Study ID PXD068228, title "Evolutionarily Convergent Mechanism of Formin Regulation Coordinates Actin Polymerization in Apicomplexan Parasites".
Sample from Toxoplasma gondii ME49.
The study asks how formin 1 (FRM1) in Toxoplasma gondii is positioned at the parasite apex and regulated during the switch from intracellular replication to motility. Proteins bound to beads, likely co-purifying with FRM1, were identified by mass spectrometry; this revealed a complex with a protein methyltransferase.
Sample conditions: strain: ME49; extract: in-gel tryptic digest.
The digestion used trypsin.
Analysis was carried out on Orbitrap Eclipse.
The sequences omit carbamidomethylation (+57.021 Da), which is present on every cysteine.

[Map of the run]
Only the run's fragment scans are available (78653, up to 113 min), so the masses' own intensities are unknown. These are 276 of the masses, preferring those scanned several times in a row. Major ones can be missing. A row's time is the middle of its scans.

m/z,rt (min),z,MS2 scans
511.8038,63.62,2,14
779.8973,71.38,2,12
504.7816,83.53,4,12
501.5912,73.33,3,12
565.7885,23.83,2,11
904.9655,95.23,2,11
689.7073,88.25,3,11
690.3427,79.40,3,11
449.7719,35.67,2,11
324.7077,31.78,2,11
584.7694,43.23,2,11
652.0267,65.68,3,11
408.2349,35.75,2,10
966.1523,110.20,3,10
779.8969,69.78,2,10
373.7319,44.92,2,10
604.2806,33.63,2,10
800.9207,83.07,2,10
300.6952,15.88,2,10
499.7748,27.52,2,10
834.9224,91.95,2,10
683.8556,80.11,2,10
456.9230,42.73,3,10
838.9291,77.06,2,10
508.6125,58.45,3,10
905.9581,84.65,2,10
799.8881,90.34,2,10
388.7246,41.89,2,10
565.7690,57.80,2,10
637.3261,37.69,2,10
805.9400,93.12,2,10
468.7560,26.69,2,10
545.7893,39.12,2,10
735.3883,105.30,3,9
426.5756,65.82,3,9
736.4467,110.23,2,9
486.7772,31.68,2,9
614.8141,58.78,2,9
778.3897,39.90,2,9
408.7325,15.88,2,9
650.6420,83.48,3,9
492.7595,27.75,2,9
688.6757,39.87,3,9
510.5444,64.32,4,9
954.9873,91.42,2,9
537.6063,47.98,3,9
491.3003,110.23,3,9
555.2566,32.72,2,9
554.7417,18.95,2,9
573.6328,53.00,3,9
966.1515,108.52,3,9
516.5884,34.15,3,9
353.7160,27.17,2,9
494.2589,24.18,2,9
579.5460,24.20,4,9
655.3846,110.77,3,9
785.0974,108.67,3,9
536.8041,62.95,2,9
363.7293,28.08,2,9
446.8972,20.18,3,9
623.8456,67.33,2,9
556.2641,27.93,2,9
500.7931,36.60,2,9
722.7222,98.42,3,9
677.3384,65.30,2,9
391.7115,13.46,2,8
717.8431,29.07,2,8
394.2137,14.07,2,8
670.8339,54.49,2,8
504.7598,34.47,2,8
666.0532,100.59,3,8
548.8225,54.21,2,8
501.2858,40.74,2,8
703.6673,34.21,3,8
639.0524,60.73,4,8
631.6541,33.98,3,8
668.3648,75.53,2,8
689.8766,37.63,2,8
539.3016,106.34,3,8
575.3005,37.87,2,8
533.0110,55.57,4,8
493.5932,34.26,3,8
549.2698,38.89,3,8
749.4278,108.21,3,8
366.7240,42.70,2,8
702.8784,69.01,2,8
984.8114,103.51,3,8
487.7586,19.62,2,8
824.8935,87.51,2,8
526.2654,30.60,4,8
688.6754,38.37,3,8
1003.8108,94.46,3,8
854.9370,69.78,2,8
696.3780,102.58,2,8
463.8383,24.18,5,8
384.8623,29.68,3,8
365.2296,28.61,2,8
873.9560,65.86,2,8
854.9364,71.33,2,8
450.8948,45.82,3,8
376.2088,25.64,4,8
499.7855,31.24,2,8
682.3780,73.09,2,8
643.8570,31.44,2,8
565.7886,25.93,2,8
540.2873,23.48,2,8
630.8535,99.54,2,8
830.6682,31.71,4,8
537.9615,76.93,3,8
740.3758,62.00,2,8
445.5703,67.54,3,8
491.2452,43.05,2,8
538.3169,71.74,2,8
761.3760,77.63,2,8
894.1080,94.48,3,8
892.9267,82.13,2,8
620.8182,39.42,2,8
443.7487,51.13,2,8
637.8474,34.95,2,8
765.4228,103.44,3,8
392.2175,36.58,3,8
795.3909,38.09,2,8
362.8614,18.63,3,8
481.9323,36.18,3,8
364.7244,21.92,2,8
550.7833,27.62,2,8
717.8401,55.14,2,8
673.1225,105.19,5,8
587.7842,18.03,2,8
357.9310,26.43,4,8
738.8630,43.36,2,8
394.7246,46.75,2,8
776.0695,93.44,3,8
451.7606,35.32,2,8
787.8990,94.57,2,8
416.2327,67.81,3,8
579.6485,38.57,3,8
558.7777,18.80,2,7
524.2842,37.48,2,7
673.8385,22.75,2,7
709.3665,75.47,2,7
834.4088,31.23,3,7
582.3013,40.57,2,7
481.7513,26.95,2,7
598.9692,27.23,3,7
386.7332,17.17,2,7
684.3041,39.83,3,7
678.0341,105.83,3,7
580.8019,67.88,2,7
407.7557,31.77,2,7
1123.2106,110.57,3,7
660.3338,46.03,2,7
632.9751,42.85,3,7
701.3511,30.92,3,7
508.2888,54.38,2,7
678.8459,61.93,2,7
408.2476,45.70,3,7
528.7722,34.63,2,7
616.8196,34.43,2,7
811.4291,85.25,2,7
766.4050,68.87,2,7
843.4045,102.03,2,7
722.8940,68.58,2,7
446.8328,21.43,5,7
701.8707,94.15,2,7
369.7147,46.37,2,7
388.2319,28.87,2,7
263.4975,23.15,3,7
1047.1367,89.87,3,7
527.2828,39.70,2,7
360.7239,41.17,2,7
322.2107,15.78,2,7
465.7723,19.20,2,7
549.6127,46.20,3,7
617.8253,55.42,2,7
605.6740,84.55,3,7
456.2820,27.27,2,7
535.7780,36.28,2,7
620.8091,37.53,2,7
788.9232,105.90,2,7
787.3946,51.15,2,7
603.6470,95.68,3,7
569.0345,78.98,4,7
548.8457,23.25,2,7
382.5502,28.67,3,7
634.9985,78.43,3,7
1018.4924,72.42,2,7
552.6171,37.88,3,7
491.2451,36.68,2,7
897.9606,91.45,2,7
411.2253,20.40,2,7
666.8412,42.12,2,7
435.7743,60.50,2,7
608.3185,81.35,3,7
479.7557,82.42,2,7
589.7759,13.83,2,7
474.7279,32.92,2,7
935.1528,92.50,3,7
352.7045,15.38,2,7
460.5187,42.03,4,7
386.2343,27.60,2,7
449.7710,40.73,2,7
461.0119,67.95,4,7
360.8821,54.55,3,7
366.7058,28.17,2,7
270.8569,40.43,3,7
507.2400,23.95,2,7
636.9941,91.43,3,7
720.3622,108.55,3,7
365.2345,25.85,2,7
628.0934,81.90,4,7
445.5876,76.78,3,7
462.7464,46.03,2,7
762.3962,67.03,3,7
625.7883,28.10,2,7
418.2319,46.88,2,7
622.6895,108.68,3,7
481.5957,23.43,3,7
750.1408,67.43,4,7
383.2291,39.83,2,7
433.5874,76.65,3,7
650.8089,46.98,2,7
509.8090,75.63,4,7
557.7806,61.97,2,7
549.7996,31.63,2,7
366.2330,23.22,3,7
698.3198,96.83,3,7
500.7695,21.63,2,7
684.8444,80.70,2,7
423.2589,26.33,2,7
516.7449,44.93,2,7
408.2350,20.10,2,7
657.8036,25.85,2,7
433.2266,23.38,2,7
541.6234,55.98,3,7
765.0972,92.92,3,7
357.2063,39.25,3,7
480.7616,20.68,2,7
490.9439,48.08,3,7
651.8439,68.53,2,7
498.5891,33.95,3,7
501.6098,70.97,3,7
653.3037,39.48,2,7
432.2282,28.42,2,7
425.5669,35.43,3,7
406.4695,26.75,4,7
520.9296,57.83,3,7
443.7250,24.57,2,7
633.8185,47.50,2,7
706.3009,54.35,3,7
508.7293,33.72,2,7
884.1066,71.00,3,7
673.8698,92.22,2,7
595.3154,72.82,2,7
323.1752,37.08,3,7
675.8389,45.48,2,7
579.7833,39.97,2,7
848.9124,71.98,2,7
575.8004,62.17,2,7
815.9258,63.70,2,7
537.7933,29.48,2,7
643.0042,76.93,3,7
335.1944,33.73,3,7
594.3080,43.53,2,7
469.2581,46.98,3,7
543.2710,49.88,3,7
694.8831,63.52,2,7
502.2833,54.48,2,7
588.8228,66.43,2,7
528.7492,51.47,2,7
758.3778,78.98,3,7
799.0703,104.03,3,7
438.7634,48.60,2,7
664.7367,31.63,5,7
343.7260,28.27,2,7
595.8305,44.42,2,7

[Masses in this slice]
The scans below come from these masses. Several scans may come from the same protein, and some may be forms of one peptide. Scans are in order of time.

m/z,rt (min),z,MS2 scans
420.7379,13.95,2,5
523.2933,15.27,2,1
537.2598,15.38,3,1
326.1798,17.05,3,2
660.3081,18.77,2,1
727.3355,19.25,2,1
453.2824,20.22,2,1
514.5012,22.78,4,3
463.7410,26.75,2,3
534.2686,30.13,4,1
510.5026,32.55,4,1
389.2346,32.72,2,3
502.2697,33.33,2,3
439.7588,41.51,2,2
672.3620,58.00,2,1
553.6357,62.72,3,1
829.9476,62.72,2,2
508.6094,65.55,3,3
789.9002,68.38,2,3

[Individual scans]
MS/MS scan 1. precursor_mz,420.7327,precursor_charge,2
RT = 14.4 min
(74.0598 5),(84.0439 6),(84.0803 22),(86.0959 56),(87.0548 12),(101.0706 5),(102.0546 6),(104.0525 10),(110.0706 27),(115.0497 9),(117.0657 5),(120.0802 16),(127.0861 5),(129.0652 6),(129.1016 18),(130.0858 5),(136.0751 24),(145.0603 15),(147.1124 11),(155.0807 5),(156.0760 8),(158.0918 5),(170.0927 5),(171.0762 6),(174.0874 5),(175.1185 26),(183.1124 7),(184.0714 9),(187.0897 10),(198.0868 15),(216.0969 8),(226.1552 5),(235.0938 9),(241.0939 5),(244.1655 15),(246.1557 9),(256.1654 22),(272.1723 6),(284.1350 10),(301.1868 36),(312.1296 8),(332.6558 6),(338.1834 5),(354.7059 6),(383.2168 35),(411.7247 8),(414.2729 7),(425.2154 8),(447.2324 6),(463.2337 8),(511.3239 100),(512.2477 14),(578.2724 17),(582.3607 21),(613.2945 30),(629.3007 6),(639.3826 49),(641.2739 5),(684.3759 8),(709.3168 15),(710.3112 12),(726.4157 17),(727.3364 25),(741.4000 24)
Fragment ions: y1 = 147.11, y2 = 244.17, y3 = 301.19, y4 = 414.27, y5 = 511.32, y5++ = 256.17, y6 = 582.36, y7 = 639.38, y8 = 726.42, b2 = 115.05, y1-H2O = 129.10, y1-NH3 = 130.09, y2-H2O = 226.16, y8-H2O++ = 354.71, y9-H2O++ = 383.22, b3-H2O = 184.07, b4-H2O = 241.09, b5-H2O = 312.13, a2 = 87.05, a3 = 174.09, parent-H2O++ = 411.72, internal GA-CO = 101.07, internal GS-CO = 117.07, internal GP-CO = 127.09, internal GA = 129.07, internal GS = 145.06, internal GP = 155.08, internal SGA-H2O = 198.09, internal SGA = 216.10, immonium K-NH3 = 84.08, immonium L/I = 86.10
Sequence: GGSGAPLGPK
ID confidence: high, 99%
Source protein: Pre-mRNA processing splicing factor PRP8 (PRP8, A0A125YYU2)

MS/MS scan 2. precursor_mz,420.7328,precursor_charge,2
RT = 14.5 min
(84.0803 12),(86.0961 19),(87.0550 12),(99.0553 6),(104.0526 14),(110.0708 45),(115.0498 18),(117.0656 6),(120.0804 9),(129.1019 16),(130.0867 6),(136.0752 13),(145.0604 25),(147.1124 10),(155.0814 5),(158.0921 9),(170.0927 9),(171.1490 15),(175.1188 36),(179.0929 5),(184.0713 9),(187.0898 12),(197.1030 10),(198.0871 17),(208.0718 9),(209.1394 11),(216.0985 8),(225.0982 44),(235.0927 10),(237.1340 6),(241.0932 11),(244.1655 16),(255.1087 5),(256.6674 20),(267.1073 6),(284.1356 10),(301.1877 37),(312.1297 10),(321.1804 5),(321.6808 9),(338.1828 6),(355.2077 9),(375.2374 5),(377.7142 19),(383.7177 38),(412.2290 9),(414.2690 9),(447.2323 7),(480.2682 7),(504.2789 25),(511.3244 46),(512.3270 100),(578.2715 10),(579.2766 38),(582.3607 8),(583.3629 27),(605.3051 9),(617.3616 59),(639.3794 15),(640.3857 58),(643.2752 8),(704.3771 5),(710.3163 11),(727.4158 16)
Same precursor as scan 1 and at about the same time. The peaks in common include scan 1's b2, y1, y2, y3, y4, y5, y6 and y7.
Fragment ions: y1 = 147.11, y2 = 244.17, y3 = 301.19, y4 = 414.27, y5 = 511.32, y6 = 582.36, y7 = 639.38, b2 = 115.05, y1-H2O = 129.10, y1-NH3 = 130.09, b3-H2O = 184.07, b4-H2O = 241.09, b5-H2O = 312.13, a2 = 87.06, internal SGA-H2O = 198.09, internal SGA = 216.10, immonium K-NH3 = 84.08, immonium L/I = 86.10
Sequence: GGSGAPLGPK
ID confidence: high, 99%
Source protein: Pre-mRNA processing splicing factor PRP8 (PRP8, A0A125YYU2)

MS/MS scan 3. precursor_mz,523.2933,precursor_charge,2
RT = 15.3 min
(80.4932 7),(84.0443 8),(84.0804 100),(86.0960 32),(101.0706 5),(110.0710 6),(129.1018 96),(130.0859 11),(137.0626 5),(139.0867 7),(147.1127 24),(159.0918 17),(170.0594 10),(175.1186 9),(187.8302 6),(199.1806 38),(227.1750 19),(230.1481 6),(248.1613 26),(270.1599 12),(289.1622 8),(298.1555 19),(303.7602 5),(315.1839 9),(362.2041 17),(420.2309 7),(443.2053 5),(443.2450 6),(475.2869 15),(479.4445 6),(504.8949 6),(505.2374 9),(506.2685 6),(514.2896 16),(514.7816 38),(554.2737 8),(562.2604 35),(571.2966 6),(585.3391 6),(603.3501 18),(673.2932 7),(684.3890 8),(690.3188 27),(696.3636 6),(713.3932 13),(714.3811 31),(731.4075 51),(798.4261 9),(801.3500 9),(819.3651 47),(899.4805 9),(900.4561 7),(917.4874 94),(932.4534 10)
Fragment ions: y1 = 147.11, y2 = 248.16, y3 = 362.20, y4 = 475.29, y5 = 603.35, y6 = 731.41, y7 = 917.49, b2 = 315.18, b3 = 443.25, b4 = 571.30, b5 = 684.39, b6 = 798.43, b7 = 899.48, y1-H2O = 129.10, y1-NH3 = 130.09, y2-H2O = 230.15, y5-H2O = 585.34, y6-H2O = 713.39, y6-NH3 = 714.38, y7-NH3 = 900.46, b2-NH3 = 298.16, b4-NH3 = 554.27, parent-H2O++ = 514.29, parent-NH3++ = 514.78, internal WQQ = 443.21, immonium Q-NH3 = 84.04, immonium K-NH3 = 84.08, immonium L/I = 86.10, immonium Q = 101.07, immonium W = 159.09
Sequence: KWQQLNTK
ID confidence: high, 99%
Source protein: Pre-mRNA processing splicing factor PRP8 (PRP8, A0A125YYU2)

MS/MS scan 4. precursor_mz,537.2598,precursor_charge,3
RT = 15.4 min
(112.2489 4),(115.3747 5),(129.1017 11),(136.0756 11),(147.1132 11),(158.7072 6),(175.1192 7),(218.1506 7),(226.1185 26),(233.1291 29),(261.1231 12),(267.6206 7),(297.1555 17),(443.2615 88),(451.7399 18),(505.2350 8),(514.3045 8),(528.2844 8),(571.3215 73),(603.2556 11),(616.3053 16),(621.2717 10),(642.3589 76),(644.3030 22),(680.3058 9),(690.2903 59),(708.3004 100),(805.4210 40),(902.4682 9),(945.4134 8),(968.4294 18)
Fragment ions: y1 = 147.11, y2 = 218.15, y4 = 443.26, y5 = 514.30, y6 = 571.32, y7 = 642.36, y8 = 805.42, y9 = 902.47, y9++ = 451.74, b4++ = 267.62, b5 = 621.27, b6 = 708.30, b8 = 968.43, y1-H2O = 129.10, b5-H2O = 603.26, b6-CH4SO = 644.30, b6-H2O = 690.29, a6 = 680.31, internal PQ = 226.12, internal PY-CO = 233.13, internal PY = 261.12, internal APQ = 297.16, immonium Y = 136.08
Sequence: RM[+15.9949]ETSSPYAGAPQAK
ID confidence: high, 99%
Source protein: Pre-mRNA processing splicing factor PRP8 (PRP8, A0A125YYU2)

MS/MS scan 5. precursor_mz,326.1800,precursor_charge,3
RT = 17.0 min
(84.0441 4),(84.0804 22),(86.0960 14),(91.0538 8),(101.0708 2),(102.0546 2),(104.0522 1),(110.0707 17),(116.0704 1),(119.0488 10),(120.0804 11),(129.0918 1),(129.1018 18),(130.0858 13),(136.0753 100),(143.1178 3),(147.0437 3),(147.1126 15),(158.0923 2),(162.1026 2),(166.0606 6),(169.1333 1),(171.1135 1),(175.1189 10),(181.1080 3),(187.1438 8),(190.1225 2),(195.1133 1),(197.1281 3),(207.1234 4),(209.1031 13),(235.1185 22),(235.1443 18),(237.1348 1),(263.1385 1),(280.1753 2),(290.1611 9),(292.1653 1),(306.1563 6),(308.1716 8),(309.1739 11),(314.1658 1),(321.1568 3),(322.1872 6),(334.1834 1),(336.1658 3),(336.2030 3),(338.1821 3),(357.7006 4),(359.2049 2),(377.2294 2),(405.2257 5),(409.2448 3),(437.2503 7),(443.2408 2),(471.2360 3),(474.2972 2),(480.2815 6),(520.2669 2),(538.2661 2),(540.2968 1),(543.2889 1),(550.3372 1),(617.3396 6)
Fragment ions: y1 = 147.11, y3 = 409.24, y4 = 480.28, y5 = 617.34, y5++ = 309.17, y6++ = 357.70, b2 = 263.14, b6++ = 334.18, y1-H2O = 129.10, y1-NH3 = 130.09, y2-H2O = 292.17, a2 = 235.14, internal AV-CO = 143.12, internal VP-CO = 169.13, internal AV = 171.11, internal HA-CO = 181.11, internal VP = 197.13, internal PH-CO = 207.12, internal HA = 209.10, internal PH = 235.12, internal PHA = 306.16, internal HAV = 308.17, internal VPHA = 405.23, internal HAVY = 471.24, immonium K-NH3 = 84.08, immonium H = 110.07, immonium Y = 136.08
Sequence: YVPHAVYK
ID confidence: high, 99%
Source protein: Pre-mRNA processing splicing factor PRP8 (PRP8, A0A125YYU2)

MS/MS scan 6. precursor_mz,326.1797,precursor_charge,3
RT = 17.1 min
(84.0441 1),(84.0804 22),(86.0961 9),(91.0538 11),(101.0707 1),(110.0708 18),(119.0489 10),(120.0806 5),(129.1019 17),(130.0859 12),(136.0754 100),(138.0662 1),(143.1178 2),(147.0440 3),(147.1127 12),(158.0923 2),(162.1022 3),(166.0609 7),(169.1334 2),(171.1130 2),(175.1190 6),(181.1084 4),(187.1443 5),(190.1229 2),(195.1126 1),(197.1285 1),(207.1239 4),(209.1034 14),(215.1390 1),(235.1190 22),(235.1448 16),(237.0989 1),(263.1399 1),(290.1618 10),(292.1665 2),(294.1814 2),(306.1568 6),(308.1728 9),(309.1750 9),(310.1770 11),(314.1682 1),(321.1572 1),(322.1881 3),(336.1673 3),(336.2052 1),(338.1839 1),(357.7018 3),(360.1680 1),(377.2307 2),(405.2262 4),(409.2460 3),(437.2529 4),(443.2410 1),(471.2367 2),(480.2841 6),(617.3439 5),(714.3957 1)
Same precursor as scan 5 and at about the same time. Shared peaks include scan 5's b2, y1, y3, y4, y5, y5++ and y6++.
Fragment ions: y1 = 147.11, y2 = 310.18, y3 = 409.25, y4 = 480.28, y5 = 617.34, y5++ = 309.18, y6 = 714.40, y6++ = 357.70, b2 = 263.14, y1-H2O = 129.10, y1-NH3 = 130.09, y2-H2O = 292.17, a2 = 235.14, internal AV-CO = 143.12, internal VP-CO = 169.13, internal AV = 171.11, internal HA-CO = 181.11, internal VP = 197.13, internal PH-CO = 207.12, internal HA = 209.10, internal PH = 235.12, internal PHA = 306.16, internal HAV = 308.17, internal VPHA = 405.23, internal HAVY = 471.24, immonium K-NH3 = 84.08, immonium H = 110.07, immonium Y = 136.08
Sequence: YVPHAVYK
ID confidence: high, 99%
Source protein: Pre-mRNA processing splicing factor PRP8 (PRP8, A0A125YYU2)

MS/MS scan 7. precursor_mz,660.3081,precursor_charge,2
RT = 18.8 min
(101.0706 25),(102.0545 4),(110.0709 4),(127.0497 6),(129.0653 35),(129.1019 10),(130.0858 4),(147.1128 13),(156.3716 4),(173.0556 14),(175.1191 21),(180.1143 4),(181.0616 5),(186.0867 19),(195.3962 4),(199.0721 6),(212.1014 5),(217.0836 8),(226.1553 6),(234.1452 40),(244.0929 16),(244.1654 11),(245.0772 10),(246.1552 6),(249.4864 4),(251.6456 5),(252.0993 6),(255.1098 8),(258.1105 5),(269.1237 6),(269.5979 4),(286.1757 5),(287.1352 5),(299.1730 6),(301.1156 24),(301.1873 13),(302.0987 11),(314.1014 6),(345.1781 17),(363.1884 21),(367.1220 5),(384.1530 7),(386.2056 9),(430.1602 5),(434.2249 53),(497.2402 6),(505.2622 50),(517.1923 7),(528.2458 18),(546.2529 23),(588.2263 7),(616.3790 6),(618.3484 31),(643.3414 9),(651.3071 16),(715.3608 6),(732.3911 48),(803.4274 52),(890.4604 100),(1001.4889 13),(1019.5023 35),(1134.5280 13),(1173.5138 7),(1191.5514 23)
Fragment ions: y1 = 147.11, y2 = 234.15, y3 = 363.19, y4 = 434.22, y5 = 505.26, y6 = 618.35, y7 = 732.39, y8 = 803.43, y9 = 890.46, y10 = 1019.50, y11 = 1134.53, y12 = 1191.55, b2 = 129.07, b3 = 186.09, b4 = 301.12, b5 = 430.16, b6 = 517.19, b7 = 588.23, b13 = 1173.51, y1-H2O = 129.10, y1-NH3 = 130.09, y3-H2O = 345.18, y7-NH3 = 715.36, y10-H2O = 1001.49, a2 = 101.07, parent-H2O++ = 651.31, internal GD = 173.06, internal ES-H2O = 199.07, internal ES = 217.08, internal AGD = 244.09, internal DE = 245.08, internal ANL = 299.17, internal GDE = 302.10, internal SANL = 386.21, immonium E = 102.05
Sequence: GAGDESANLAAESK
ID confidence: high, 99%
Source protein: Phosphatidylserine synthase, putative (TGME49_273540, S8GA55)

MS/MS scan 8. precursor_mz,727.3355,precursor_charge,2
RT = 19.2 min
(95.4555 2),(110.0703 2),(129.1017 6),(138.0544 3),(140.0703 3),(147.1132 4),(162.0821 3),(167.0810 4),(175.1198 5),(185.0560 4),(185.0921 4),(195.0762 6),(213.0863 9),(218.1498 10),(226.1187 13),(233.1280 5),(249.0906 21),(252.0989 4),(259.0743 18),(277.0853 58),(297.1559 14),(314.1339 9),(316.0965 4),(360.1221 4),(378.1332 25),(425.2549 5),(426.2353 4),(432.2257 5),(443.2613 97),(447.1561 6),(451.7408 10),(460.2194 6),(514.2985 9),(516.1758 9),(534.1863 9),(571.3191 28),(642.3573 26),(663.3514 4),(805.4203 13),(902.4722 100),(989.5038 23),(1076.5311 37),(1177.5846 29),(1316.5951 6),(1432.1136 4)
Against scan 4, the neutral mass is about 156.10 Da lighter. Recurring here: scan 4's y2, y4, y5, y6, y7, y8, y9 and y9++.
Fragment ions: y1 = 147.11, y2 = 218.15, y4 = 443.26, y5 = 514.30, y6 = 571.32, y7 = 642.36, y8 = 805.42, y9 = 902.47, y9++ = 451.74, y10 = 989.50, y11 = 1076.53, y12 = 1177.58, b2 = 277.09, b3 = 378.13, y1-H2O = 129.10, y4-NH3 = 426.24, b2-CH4SO = 213.09, b2-H2O = 259.07, b3-CH4SO = 314.13, b3-H2O = 360.12, b4-H2O = 447.16, b5-H2O = 534.19, a2 = 249.09, internal SP-H2O = 167.08, internal SP = 185.09, internal PQ = 226.12, internal APQ = 297.16, internal PYAGA = 460.22
Sequence: M[+15.9949]ETSSPYAGAPQAK
ID confidence: high, 99%
Source protein: Pre-mRNA processing splicing factor PRP8 (PRP8, A0A125YYU2)

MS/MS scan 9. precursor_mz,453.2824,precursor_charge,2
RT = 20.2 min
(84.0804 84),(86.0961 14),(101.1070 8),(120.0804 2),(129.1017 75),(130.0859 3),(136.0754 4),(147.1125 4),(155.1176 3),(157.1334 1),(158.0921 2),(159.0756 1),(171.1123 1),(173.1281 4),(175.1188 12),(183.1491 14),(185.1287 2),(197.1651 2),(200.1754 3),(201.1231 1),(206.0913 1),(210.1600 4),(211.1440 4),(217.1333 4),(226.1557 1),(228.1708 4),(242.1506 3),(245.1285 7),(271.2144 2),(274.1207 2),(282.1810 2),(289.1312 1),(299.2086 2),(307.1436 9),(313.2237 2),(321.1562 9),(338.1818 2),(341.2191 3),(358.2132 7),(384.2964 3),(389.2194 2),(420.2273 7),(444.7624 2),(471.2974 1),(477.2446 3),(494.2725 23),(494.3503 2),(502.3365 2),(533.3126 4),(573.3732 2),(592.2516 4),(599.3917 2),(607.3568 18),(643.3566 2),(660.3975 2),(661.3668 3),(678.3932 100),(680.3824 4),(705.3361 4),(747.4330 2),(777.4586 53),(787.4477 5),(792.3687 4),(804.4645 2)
Fragment ions: y1 = 175.12, y2 = 338.18, y4 = 494.27, y5 = 607.36, y6 = 678.39, y7 = 777.46, b2 = 228.17, b3 = 299.21, y1-NH3 = 158.09, y2-NH3 = 321.16, y3-NH3 = 420.23, y4-NH3 = 477.24, y6-NH3 = 661.37, b2-H2O = 210.16, b2-NH3 = 211.14, b3-NH3 = 282.18, b5-H2O++ = 226.16, a1 = 101.11, a2 = 200.18, a3 = 271.21, internal AI-CO = 157.13, internal VA = 171.11, internal AI = 185.13, internal AIG = 242.15, internal VAIG = 341.22, immonium K-NH3 = 84.08, immonium L/I = 86.10, immonium Y = 136.08
Sequence: KVAIGVYR
ID confidence: high, 99%
Source protein: Pre-mRNA processing splicing factor PRP8 (PRP8, A0A125YYU2)

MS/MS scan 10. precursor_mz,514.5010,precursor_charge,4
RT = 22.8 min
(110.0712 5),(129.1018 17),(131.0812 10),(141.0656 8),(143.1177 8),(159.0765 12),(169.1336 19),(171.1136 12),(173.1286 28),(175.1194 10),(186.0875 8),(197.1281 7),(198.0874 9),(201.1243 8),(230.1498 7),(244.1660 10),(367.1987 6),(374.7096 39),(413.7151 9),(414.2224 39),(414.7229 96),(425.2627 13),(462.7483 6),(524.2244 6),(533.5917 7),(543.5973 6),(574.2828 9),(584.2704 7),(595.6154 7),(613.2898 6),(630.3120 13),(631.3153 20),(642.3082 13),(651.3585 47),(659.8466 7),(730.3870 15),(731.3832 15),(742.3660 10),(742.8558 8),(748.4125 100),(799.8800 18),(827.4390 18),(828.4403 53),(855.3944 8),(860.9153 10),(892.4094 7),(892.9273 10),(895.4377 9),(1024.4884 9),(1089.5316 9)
Fragment ions: y1 = 175.12, y3 = 425.26, y5 = 651.36, y6 = 748.41, y6++ = 374.71, y8 = 1024.49, y12++ = 742.37, y13++ = 799.88, y13+++ = 533.59, b2 = 171.11, y6-NH3 = 731.38, y9-CH4SO = 1089.53, y14-NH3++ = 855.39, a2 = 143.12, a3 = 244.17, internal GT-CO = 131.08, internal GT-H2O = 141.07, internal GT = 159.08, internal GQ = 186.09, internal TK = 230.15, immonium H = 110.07
Sequence: LGTGQDTTKEEM[+15.9949]PPEHLR
ID confidence: high, 99%
Source protein: Pre-mRNA processing splicing factor PRP8 (PRP8, A0A125YYU2)

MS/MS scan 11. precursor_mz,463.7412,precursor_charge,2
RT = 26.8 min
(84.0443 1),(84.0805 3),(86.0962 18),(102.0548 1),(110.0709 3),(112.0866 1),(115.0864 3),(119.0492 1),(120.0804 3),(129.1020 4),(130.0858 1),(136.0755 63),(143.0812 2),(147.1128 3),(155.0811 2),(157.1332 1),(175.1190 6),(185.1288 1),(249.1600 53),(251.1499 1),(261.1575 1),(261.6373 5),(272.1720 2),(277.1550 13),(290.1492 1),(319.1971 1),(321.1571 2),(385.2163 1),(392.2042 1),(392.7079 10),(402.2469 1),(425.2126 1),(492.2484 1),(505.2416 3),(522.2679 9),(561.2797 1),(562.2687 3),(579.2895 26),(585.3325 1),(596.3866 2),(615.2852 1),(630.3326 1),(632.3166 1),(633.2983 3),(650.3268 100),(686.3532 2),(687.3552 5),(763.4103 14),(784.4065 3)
Fragment ions: y1 = 175.12, y3 = 425.21, y4 = 522.27, y4++ = 261.64, y5 = 579.29, y5++ = 290.15, y6 = 650.33, y7 = 763.41, b2 = 277.16, y2-NH3 = 321.16, y4-NH3 = 505.24, y5-H2O = 561.28, y6-H2O = 632.32, y6-NH3 = 633.30, a2 = 249.16, internal GP = 155.08, internal LA-CO = 157.13, internal LA = 185.13, immonium L/I = 86.10, immonium R-NH3 = 112.09, immonium Y = 136.08
Sequence: YLAGPSYR
ID confidence: high, 99%
Source protein: Pre-mRNA processing splicing factor PRP8 (PRP8, A0A125YYU2)

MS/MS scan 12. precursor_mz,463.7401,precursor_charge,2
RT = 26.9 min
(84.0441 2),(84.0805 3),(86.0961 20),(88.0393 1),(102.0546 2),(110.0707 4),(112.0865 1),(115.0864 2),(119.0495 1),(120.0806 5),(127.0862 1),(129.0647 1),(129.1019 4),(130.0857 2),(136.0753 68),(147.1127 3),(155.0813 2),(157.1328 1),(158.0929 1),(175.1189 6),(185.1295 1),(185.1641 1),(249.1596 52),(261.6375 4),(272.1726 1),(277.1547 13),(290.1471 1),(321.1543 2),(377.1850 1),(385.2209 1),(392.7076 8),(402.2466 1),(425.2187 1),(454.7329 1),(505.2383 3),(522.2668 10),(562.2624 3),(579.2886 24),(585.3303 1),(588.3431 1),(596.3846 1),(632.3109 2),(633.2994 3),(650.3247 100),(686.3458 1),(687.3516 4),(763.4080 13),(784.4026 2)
The same precursor as scan 11 and at about the same time. Shared peaks include that scan's y1, y3, y4, y4++, y5, y5++, y6 and y7.
Fragment ions: y1 = 175.12, y3 = 425.22, y4 = 522.27, y4++ = 261.64, y5 = 579.29, y5++ = 290.15, y6 = 650.32, y7 = 763.41, b2 = 277.15, y1-NH3 = 158.09, y2-NH3 = 321.15, y4-NH3 = 505.24, y5-NH3 = 562.26, y6-H2O = 632.31, y6-NH3 = 633.30, a2 = 249.16, parent-H2O++ = 454.73, internal GP-CO = 127.09, internal AG = 129.06, internal GP = 155.08, internal LA-CO = 157.13, internal LA = 185.13, immonium L/I = 86.10, immonium R-NH3 = 112.09, immonium Y = 136.08
Sequence: YLAGPSYR
ID confidence: high, 99%
Source protein: Pre-mRNA processing splicing factor PRP8 (PRP8, A0A125YYU2)

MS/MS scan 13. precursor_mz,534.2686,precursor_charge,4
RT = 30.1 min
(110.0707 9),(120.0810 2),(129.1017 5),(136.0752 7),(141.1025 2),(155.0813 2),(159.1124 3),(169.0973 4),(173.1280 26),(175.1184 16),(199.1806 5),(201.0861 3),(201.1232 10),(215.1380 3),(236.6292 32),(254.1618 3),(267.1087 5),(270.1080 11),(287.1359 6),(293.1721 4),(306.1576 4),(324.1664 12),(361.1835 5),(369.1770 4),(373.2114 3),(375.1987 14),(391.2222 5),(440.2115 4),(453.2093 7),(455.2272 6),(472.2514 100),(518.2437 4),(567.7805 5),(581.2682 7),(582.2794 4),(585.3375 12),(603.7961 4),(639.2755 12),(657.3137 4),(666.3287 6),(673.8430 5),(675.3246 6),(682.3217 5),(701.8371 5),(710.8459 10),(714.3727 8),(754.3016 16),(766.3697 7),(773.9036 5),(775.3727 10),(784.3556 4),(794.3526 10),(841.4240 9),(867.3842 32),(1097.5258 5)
Fragment ions: y1 = 175.12, y3 = 375.20, y4 = 472.25, y4++ = 236.63, y5 = 585.34, y5++ = 293.17, y6 = 714.37, y18++ = 841.42, b3 = 324.17, b4 = 453.21, b6 = 581.27, b11++ = 518.24, b12++ = 567.78, b15++ = 675.32, b16++ = 710.85, b17++ = 775.37, y2-NH3 = 287.14, y4-NH3 = 455.23, b2-H2O = 169.10, b3-H2O = 306.16, b15-H2O++ = 666.33, b16-H2O++ = 701.84, a2 = 159.11, internal PG = 155.08, internal AE = 201.09, internal HE = 267.11, internal PGD = 270.11, internal PGDV = 369.18, internal PGDVA = 440.21, immonium H = 110.07
Sequence: SVHEGAGKPGDVAGSAELPAER
ID confidence: high, 99%
Source protein: Phosphatidylserine synthase, putative (TGME49_273540, S8GA55)

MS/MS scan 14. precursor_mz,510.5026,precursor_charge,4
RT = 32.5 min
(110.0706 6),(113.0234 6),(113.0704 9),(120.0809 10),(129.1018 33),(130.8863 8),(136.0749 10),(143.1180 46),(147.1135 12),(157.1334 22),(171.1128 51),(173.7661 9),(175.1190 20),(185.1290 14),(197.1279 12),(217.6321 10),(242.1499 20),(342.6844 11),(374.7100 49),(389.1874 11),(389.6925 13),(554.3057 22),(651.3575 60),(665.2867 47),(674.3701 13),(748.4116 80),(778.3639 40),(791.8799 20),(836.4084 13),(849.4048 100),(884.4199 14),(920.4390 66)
Compared with scan 10, this peptide measures about 15.99 Da lighter. Recurring here: that scan's b2, y1, y5, y6 and y6++. Moved by the same mass, divided by the ion's charge: scan 10's y13++ to 791.88.
Fragment ions: y1 = 175.12, y4 = 554.31, y5 = 651.36, y6 = 748.41, y6++ = 374.71, y13++ = 791.88, y15++ = 884.42, b2 = 171.11, a2 = 143.12, immonium H = 110.07
Sequence: LGTGQDTTKEEMPPEHLR
ID confidence: fairly high, 90%
Source protein: Pre-mRNA processing splicing factor PRP8 (PRP8, A0A125YYU2)

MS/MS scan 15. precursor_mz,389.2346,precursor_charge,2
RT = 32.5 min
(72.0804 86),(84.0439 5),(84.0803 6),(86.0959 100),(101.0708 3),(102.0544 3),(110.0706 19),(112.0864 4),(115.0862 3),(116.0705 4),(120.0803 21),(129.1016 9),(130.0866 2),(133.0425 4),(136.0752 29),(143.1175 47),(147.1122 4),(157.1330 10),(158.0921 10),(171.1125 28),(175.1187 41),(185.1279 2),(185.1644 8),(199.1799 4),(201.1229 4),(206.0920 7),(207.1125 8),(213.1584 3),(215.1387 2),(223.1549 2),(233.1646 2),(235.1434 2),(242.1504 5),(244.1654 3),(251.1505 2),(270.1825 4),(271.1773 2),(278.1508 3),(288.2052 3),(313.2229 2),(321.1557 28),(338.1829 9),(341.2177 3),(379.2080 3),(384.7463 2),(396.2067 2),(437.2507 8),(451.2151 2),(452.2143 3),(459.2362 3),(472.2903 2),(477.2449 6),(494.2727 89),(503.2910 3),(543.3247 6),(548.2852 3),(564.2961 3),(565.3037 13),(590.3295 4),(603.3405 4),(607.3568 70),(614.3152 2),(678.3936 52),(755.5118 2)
Against scan 9, the neutral mass is about 128.10 Da lighter. Recurring here: scan 9's y1, y2, y4, y5 and y6. Moved by the same mass: scan 9's b3 to 171.11 (b2 here).
Fragment ions: y1 = 175.12, y2 = 338.18, y3 = 437.25, y4 = 494.27, y5 = 607.36, y6 = 678.39, b2 = 171.11, b4 = 341.22, y1-NH3 = 158.09, y2-NH3 = 321.16, y4-NH3 = 477.24, y5-NH3 = 590.33, a2 = 143.12, a4 = 313.22, internal AI-CO = 157.13, internal AI = 185.13, internal AIG = 242.15, internal IGV = 270.18, immonium V = 72.08, immonium L/I = 86.10, immonium R-NH3 = 112.09, immonium Y = 136.08
Sequence: VAIGVYR
ID confidence: high, 99%
Source protein: Pre-mRNA processing splicing factor PRP8 (PRP8, A0A125YYU2)

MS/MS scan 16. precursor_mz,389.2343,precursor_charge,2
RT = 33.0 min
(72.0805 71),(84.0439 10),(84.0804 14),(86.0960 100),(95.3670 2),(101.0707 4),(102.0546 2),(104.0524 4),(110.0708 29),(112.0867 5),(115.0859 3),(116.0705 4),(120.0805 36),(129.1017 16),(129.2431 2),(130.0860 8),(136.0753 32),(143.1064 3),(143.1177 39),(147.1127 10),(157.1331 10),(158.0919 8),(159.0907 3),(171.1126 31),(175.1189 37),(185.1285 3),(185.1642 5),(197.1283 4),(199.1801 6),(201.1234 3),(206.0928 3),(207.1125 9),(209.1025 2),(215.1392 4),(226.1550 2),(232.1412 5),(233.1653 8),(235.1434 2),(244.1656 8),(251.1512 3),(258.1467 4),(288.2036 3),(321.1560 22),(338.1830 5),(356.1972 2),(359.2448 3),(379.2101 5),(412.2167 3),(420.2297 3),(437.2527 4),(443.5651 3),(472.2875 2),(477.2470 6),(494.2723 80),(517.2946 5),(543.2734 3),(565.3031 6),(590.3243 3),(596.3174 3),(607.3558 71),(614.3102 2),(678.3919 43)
Same precursor as scan 15 and at about the same time. Shared peaks include scan 15's b2, y1, y2, y3, y4, y5 and y6.
Fragment ions: y1 = 175.12, y2 = 338.18, y3 = 437.25, y4 = 494.27, y5 = 607.36, y6 = 678.39, b2 = 171.11, y1-NH3 = 158.09, y2-NH3 = 321.16, y4-NH3 = 477.25, y5-NH3 = 590.32, a2 = 143.12, internal AI-CO = 157.13, internal AI = 185.13, immonium V = 72.08, immonium L/I = 86.10, immonium R-NH3 = 112.09, immonium Y = 136.08
Sequence: VAIGVYR
ID confidence: high, 99%
Source protein: Pre-mRNA processing splicing factor PRP8 (PRP8, A0A125YYU2)

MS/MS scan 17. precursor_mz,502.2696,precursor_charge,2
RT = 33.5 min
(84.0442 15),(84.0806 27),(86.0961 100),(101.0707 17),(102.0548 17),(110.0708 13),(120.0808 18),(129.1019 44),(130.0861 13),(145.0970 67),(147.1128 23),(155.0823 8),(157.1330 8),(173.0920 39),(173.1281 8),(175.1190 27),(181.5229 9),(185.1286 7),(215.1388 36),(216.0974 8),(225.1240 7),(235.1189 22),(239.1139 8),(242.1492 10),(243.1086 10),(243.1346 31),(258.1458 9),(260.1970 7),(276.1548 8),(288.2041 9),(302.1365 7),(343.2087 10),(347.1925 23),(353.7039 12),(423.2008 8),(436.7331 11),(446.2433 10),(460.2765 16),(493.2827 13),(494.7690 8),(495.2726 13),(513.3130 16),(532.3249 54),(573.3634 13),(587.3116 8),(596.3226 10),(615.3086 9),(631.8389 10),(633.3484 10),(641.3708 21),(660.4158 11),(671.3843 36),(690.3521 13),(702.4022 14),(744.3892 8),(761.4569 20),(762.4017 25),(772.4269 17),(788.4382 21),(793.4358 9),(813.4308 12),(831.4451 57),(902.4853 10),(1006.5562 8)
Fragment ions: y1 = 147.11, y2 = 276.15, y3 = 347.19, y4 = 460.28, y5 = 573.36, y6 = 702.40, y7 = 831.45, y8 = 902.49, b2 = 173.09, b3 = 302.14, y1-H2O = 129.10, y1-NH3 = 130.09, y2-H2O = 258.15, y7-H2O = 813.43, b2-H2O = 155.08, a2 = 145.10, immonium E-H2O = 84.04, immonium K-NH3 = 84.08, immonium L/I = 86.10, immonium E = 102.05
Sequence: TAEELLAEK
ID confidence: high, 99%
Source protein: Pre-mRNA processing splicing factor PRP8 (PRP8, A0A125YYU2)

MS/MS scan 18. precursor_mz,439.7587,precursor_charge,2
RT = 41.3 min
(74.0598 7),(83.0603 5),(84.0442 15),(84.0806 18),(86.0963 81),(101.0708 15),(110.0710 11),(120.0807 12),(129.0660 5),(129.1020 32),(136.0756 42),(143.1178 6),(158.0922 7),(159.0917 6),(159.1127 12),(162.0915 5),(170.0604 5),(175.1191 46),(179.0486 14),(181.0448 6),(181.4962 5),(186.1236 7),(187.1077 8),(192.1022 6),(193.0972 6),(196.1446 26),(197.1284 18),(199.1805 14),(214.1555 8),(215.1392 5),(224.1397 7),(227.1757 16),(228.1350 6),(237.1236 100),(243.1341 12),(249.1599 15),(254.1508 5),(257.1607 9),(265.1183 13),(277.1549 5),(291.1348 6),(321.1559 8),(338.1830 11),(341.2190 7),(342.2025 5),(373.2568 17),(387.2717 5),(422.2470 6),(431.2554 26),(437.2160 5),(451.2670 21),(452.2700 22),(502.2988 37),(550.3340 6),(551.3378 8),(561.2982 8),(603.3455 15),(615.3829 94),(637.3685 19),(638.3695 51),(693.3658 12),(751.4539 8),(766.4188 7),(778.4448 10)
Fragment ions: y1 = 175.12, y2 = 338.18, y3 = 451.27, y4 = 550.33, y5 = 637.37, y1-NH3 = 158.09, y2-NH3 = 321.16, b2-H2O = 224.14, a1 = 101.07, a2 = 214.16, immonium Q-NH3 = 84.04, immonium L/I = 86.10, immonium Y = 136.08
Sequence: QLSVLYR
ID confidence: high, 99%
Source protein: Pre-mRNA processing splicing factor PRP8 (PRP8, A0A125YYU2)

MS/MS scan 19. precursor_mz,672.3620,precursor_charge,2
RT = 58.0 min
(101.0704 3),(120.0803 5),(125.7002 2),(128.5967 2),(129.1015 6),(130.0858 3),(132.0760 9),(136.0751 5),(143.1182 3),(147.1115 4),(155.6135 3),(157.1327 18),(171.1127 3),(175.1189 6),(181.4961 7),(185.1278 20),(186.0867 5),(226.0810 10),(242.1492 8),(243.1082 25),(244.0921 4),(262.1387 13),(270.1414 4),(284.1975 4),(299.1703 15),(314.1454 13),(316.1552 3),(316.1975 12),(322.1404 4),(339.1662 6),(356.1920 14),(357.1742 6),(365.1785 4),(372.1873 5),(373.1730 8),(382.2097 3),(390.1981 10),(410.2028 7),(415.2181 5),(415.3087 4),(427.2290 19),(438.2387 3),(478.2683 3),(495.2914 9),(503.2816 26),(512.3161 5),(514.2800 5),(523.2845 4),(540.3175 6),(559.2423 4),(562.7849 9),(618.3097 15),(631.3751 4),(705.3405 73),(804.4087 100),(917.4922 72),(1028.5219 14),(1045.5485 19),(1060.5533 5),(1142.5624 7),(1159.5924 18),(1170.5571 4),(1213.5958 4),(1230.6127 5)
Fragment ions: y1 = 147.11, y2 = 262.14, y3 = 390.20, y4 = 503.28, y5 = 618.31, y6 = 705.34, y7 = 804.41, y8 = 917.49, y9 = 1045.55, y9++ = 523.28, y10 = 1159.59, b2 = 185.13, b3 = 299.17, b4 = 427.23, b5 = 540.32, y1-H2O = 129.10, y1-NH3 = 130.09, y3-H2O = 372.19, y3-NH3 = 373.17, y9-NH3 = 1028.52, y10-NH3 = 1142.56, y11-NH3 = 1213.60, b4-NH3 = 410.20, a2 = 157.13, a5 = 512.32, internal AN = 186.09, internal QL = 242.15, internal NQ = 243.11, internal QD = 244.09, internal ANQ = 314.15, internal NQL = 356.19, internal DLQ = 357.17, internal LVSD = 415.22, immonium Q = 101.07
Sequence: LANQLVSDLQDK
ID confidence: high, 99%
Source protein: Pre-mRNA processing splicing factor PRP8 (PRP8, A0A125YYU2)

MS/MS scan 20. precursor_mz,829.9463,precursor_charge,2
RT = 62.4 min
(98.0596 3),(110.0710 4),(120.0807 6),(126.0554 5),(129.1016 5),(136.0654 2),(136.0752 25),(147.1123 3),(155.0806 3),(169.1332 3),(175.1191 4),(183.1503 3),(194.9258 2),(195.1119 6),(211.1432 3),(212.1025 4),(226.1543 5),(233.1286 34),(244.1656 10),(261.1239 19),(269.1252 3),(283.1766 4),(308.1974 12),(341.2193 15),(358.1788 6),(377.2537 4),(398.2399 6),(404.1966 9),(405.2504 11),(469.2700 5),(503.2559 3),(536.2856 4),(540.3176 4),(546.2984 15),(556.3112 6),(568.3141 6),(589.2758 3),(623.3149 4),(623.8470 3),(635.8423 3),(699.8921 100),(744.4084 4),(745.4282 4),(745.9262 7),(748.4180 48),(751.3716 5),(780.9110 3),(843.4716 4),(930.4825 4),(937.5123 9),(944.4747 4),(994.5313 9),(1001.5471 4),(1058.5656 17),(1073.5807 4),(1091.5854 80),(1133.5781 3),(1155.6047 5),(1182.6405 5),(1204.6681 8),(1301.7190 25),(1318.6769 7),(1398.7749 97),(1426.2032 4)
Fragment ions: y1 = 147.11, y2 = 244.17, y3 = 341.22, y4 = 398.24, y6 = 556.31, y10 = 937.51, y11 = 994.53, y12 = 1091.59, y12++ = 546.30, y13 = 1204.67, y14 = 1301.72, y15 = 1398.77, y15++ = 699.89, y16++ = 748.42, b2 = 261.12, b3 = 358.18, b5 = 568.31, b14 = 1318.68, y1-H2O = 129.10, y2-H2O = 226.15, y12-H2O = 1073.58, a2 = 233.13, a5 = 540.32, internal PG = 155.08, internal PL-CO = 183.15, internal PP = 195.11, internal PL = 211.14, internal GPG = 212.10, internal PPL = 308.20, internal PPPL = 405.25, internal PGPGQV = 536.29, immonium Y = 136.08
Sequence: YPPPLPGPGQVSAGPPK
ID confidence: high, 99%
Source protein: Pre-mRNA processing splicing factor PRP8 (PRP8, A0A125YYU2)

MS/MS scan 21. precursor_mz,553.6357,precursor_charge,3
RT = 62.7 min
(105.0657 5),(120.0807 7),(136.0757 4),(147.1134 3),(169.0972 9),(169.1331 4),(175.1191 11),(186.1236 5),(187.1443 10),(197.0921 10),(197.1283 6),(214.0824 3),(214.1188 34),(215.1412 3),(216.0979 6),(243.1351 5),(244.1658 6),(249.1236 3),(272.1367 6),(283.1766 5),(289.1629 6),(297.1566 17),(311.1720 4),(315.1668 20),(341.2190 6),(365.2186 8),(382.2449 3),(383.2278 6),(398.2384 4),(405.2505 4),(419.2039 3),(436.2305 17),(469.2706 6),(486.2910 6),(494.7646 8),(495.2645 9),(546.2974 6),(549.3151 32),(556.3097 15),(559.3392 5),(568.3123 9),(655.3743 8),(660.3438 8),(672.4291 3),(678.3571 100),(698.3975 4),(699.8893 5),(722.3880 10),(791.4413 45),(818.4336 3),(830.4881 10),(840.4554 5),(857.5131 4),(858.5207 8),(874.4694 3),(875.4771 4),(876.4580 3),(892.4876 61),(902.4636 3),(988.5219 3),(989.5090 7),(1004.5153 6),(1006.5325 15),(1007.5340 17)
The same neutral mass as scan 20, in a different charge state and at about the same time. Recurring here: scan 20's b5, y1, y2, y3, y4, y6, y12++ and y15++.
Fragment ions: y1 = 147.11, y2 = 244.17, y3 = 341.22, y4 = 398.24, y5 = 469.27, y6 = 556.31, y7 = 655.37, y9 = 840.46, y12++ = 546.30, y15++ = 699.89, b5 = 568.31, b7 = 722.39, b9 = 876.46, b10 = 1004.52, immonium Y = 136.08
Sequence: YPPPLPGPGQVSAGPPK
ID confidence: fairly high, 90%
Source protein: Pre-mRNA processing splicing factor PRP8 (PRP8, A0A125YYU2)
Probable co-eluting peptide: VNTIELFNR [z=2] - y1 = 175.12, b2 = 214.12, y2 = 289.16, b3 = 315.17, y3 = 436.23, y4 = 549.32, y5 = 678.36, y6 = 791.44, y7 = 892.49, y8 = 1006.53

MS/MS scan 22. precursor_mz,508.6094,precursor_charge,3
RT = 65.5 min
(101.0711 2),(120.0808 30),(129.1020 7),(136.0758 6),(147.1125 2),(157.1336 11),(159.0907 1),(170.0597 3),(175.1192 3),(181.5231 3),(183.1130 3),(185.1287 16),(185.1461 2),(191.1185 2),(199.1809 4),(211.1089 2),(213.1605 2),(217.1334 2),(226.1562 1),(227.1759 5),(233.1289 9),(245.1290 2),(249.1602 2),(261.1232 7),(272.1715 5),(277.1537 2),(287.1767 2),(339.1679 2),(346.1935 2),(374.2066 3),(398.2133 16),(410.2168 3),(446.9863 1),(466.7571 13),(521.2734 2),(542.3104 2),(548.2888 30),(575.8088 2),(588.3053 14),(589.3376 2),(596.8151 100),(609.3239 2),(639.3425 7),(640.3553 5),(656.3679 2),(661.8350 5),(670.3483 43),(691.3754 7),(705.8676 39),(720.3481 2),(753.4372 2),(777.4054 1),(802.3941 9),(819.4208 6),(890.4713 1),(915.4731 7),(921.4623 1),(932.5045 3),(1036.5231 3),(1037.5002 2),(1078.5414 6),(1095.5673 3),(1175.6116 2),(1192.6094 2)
Fragment ions: y1 = 175.12, y2 = 272.17, y4 = 542.31, y6 = 819.42, y6++ = 410.22, y7 = 932.50, y7++ = 466.76, y8 = 1095.57, y8++ = 548.29, y9++ = 596.82, y9+++ = 398.21, y10++ = 670.35, y11++ = 705.87, b2 = 185.13, y6-NH3 = 802.39, y7-NH3 = 915.47, y9-NH3++ = 588.31, y10-NH3++ = 661.84, b9-H2O = 1078.54, a2 = 157.13, internal FP-CO = 217.13, internal PY-CO = 233.13, internal FP = 245.13, internal YL-CO = 249.16, internal PY = 261.12, internal YL = 277.15, internal PYL = 374.21, internal FPYL = 521.27, immonium F = 120.08, immonium Y = 136.08
Sequence: IAFPYLYNNRPR
ID confidence: high, 99%
Source protein: Pre-mRNA processing splicing factor PRP8 (PRP8, A0A125YYU2)

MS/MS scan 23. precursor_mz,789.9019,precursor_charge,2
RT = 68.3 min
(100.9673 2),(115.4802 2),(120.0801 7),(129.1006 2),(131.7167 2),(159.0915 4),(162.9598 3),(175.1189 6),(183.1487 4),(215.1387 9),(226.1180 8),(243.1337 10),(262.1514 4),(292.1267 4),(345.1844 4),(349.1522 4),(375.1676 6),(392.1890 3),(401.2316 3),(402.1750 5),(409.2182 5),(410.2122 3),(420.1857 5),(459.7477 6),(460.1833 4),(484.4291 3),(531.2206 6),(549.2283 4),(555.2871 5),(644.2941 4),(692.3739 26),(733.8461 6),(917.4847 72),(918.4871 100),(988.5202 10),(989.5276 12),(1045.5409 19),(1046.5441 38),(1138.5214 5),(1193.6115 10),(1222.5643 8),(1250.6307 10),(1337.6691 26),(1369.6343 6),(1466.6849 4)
Fragment ions: y1 = 175.12, y2 = 262.15, y3 = 409.22, y6 = 692.37, y8 = 917.48, y9 = 988.52, y10 = 1045.54, b2 = 243.13, y3-NH3 = 392.19, a2 = 215.14, internal GAP = 226.12, internal SGF = 292.13, internal SGFG = 349.15, immonium F = 120.08, y9 M+1 = 989.53
Sequence: IESGFGAPQPSVFSR
ID confidence: high, 99%
Source protein: Pre-mRNA processing splicing factor PRP8 (PRP8, A0A125YYU2)

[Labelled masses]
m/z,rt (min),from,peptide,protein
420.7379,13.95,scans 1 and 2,GGSGAPLGPK,PRP8
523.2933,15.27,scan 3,KWQQLNTK,PRP8
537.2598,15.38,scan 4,RM[+15.9949]ETSSPYAGAPQAK,PRP8
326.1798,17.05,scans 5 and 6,YVPHAVYK,PRP8
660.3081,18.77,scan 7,GAGDESANLAAESK,"Phosphatidylserine synthase, putative (S8GA55)"
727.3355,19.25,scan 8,M[+15.9949]ETSSPYAGAPQAK,PRP8
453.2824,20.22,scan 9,KVAIGVYR,PRP8
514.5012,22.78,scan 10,LGTGQDTTKEEM[+15.9949]PPEHLR,PRP8
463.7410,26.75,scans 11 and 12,YLAGPSYR,PRP8
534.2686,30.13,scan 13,SVHEGAGKPGDVAGSAELPAER,"Phosphatidylserine synthase, putative (S8GA55)"
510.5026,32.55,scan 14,LGTGQDTTKEEMPPEHLR,PRP8
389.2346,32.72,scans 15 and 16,VAIGVYR,PRP8
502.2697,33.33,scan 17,TAEELLAEK,PRP8
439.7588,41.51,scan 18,QLSVLYR,PRP8
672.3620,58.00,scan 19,LANQLVSDLQDK,PRP8
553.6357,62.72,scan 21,YPPPLPGPGQVSAGPPK,PRP8
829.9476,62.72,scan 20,YPPPLPGPGQVSAGPPK,PRP8
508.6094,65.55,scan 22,IAFPYLYNNRPR,PRP8
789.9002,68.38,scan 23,IESGFGAPQPSVFSR,PRP8

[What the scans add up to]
- Scans 1, 2, 3, 4, 5, 6, 8, 9, 10, 11, 12, 14, 15, 16, 17, 18, 19, 20, 21, 22 and 23: 15 peptides of Pre-mRNA processing splicing factor PRP8 (PRP8, A0A125YYU2). These scans cover residues 127-136, 170-216, 224-232, 235-242, 250-267, 294-301, 419-426, 434-452 and 514-533 of its 2538 residues.
- Scans 7 and 13: 2 peptides of Phosphatidylserine synthase, putative (TGME49_273540, S8GA55). These scans cover residues 107-128 and 549-562 of its 614 residues.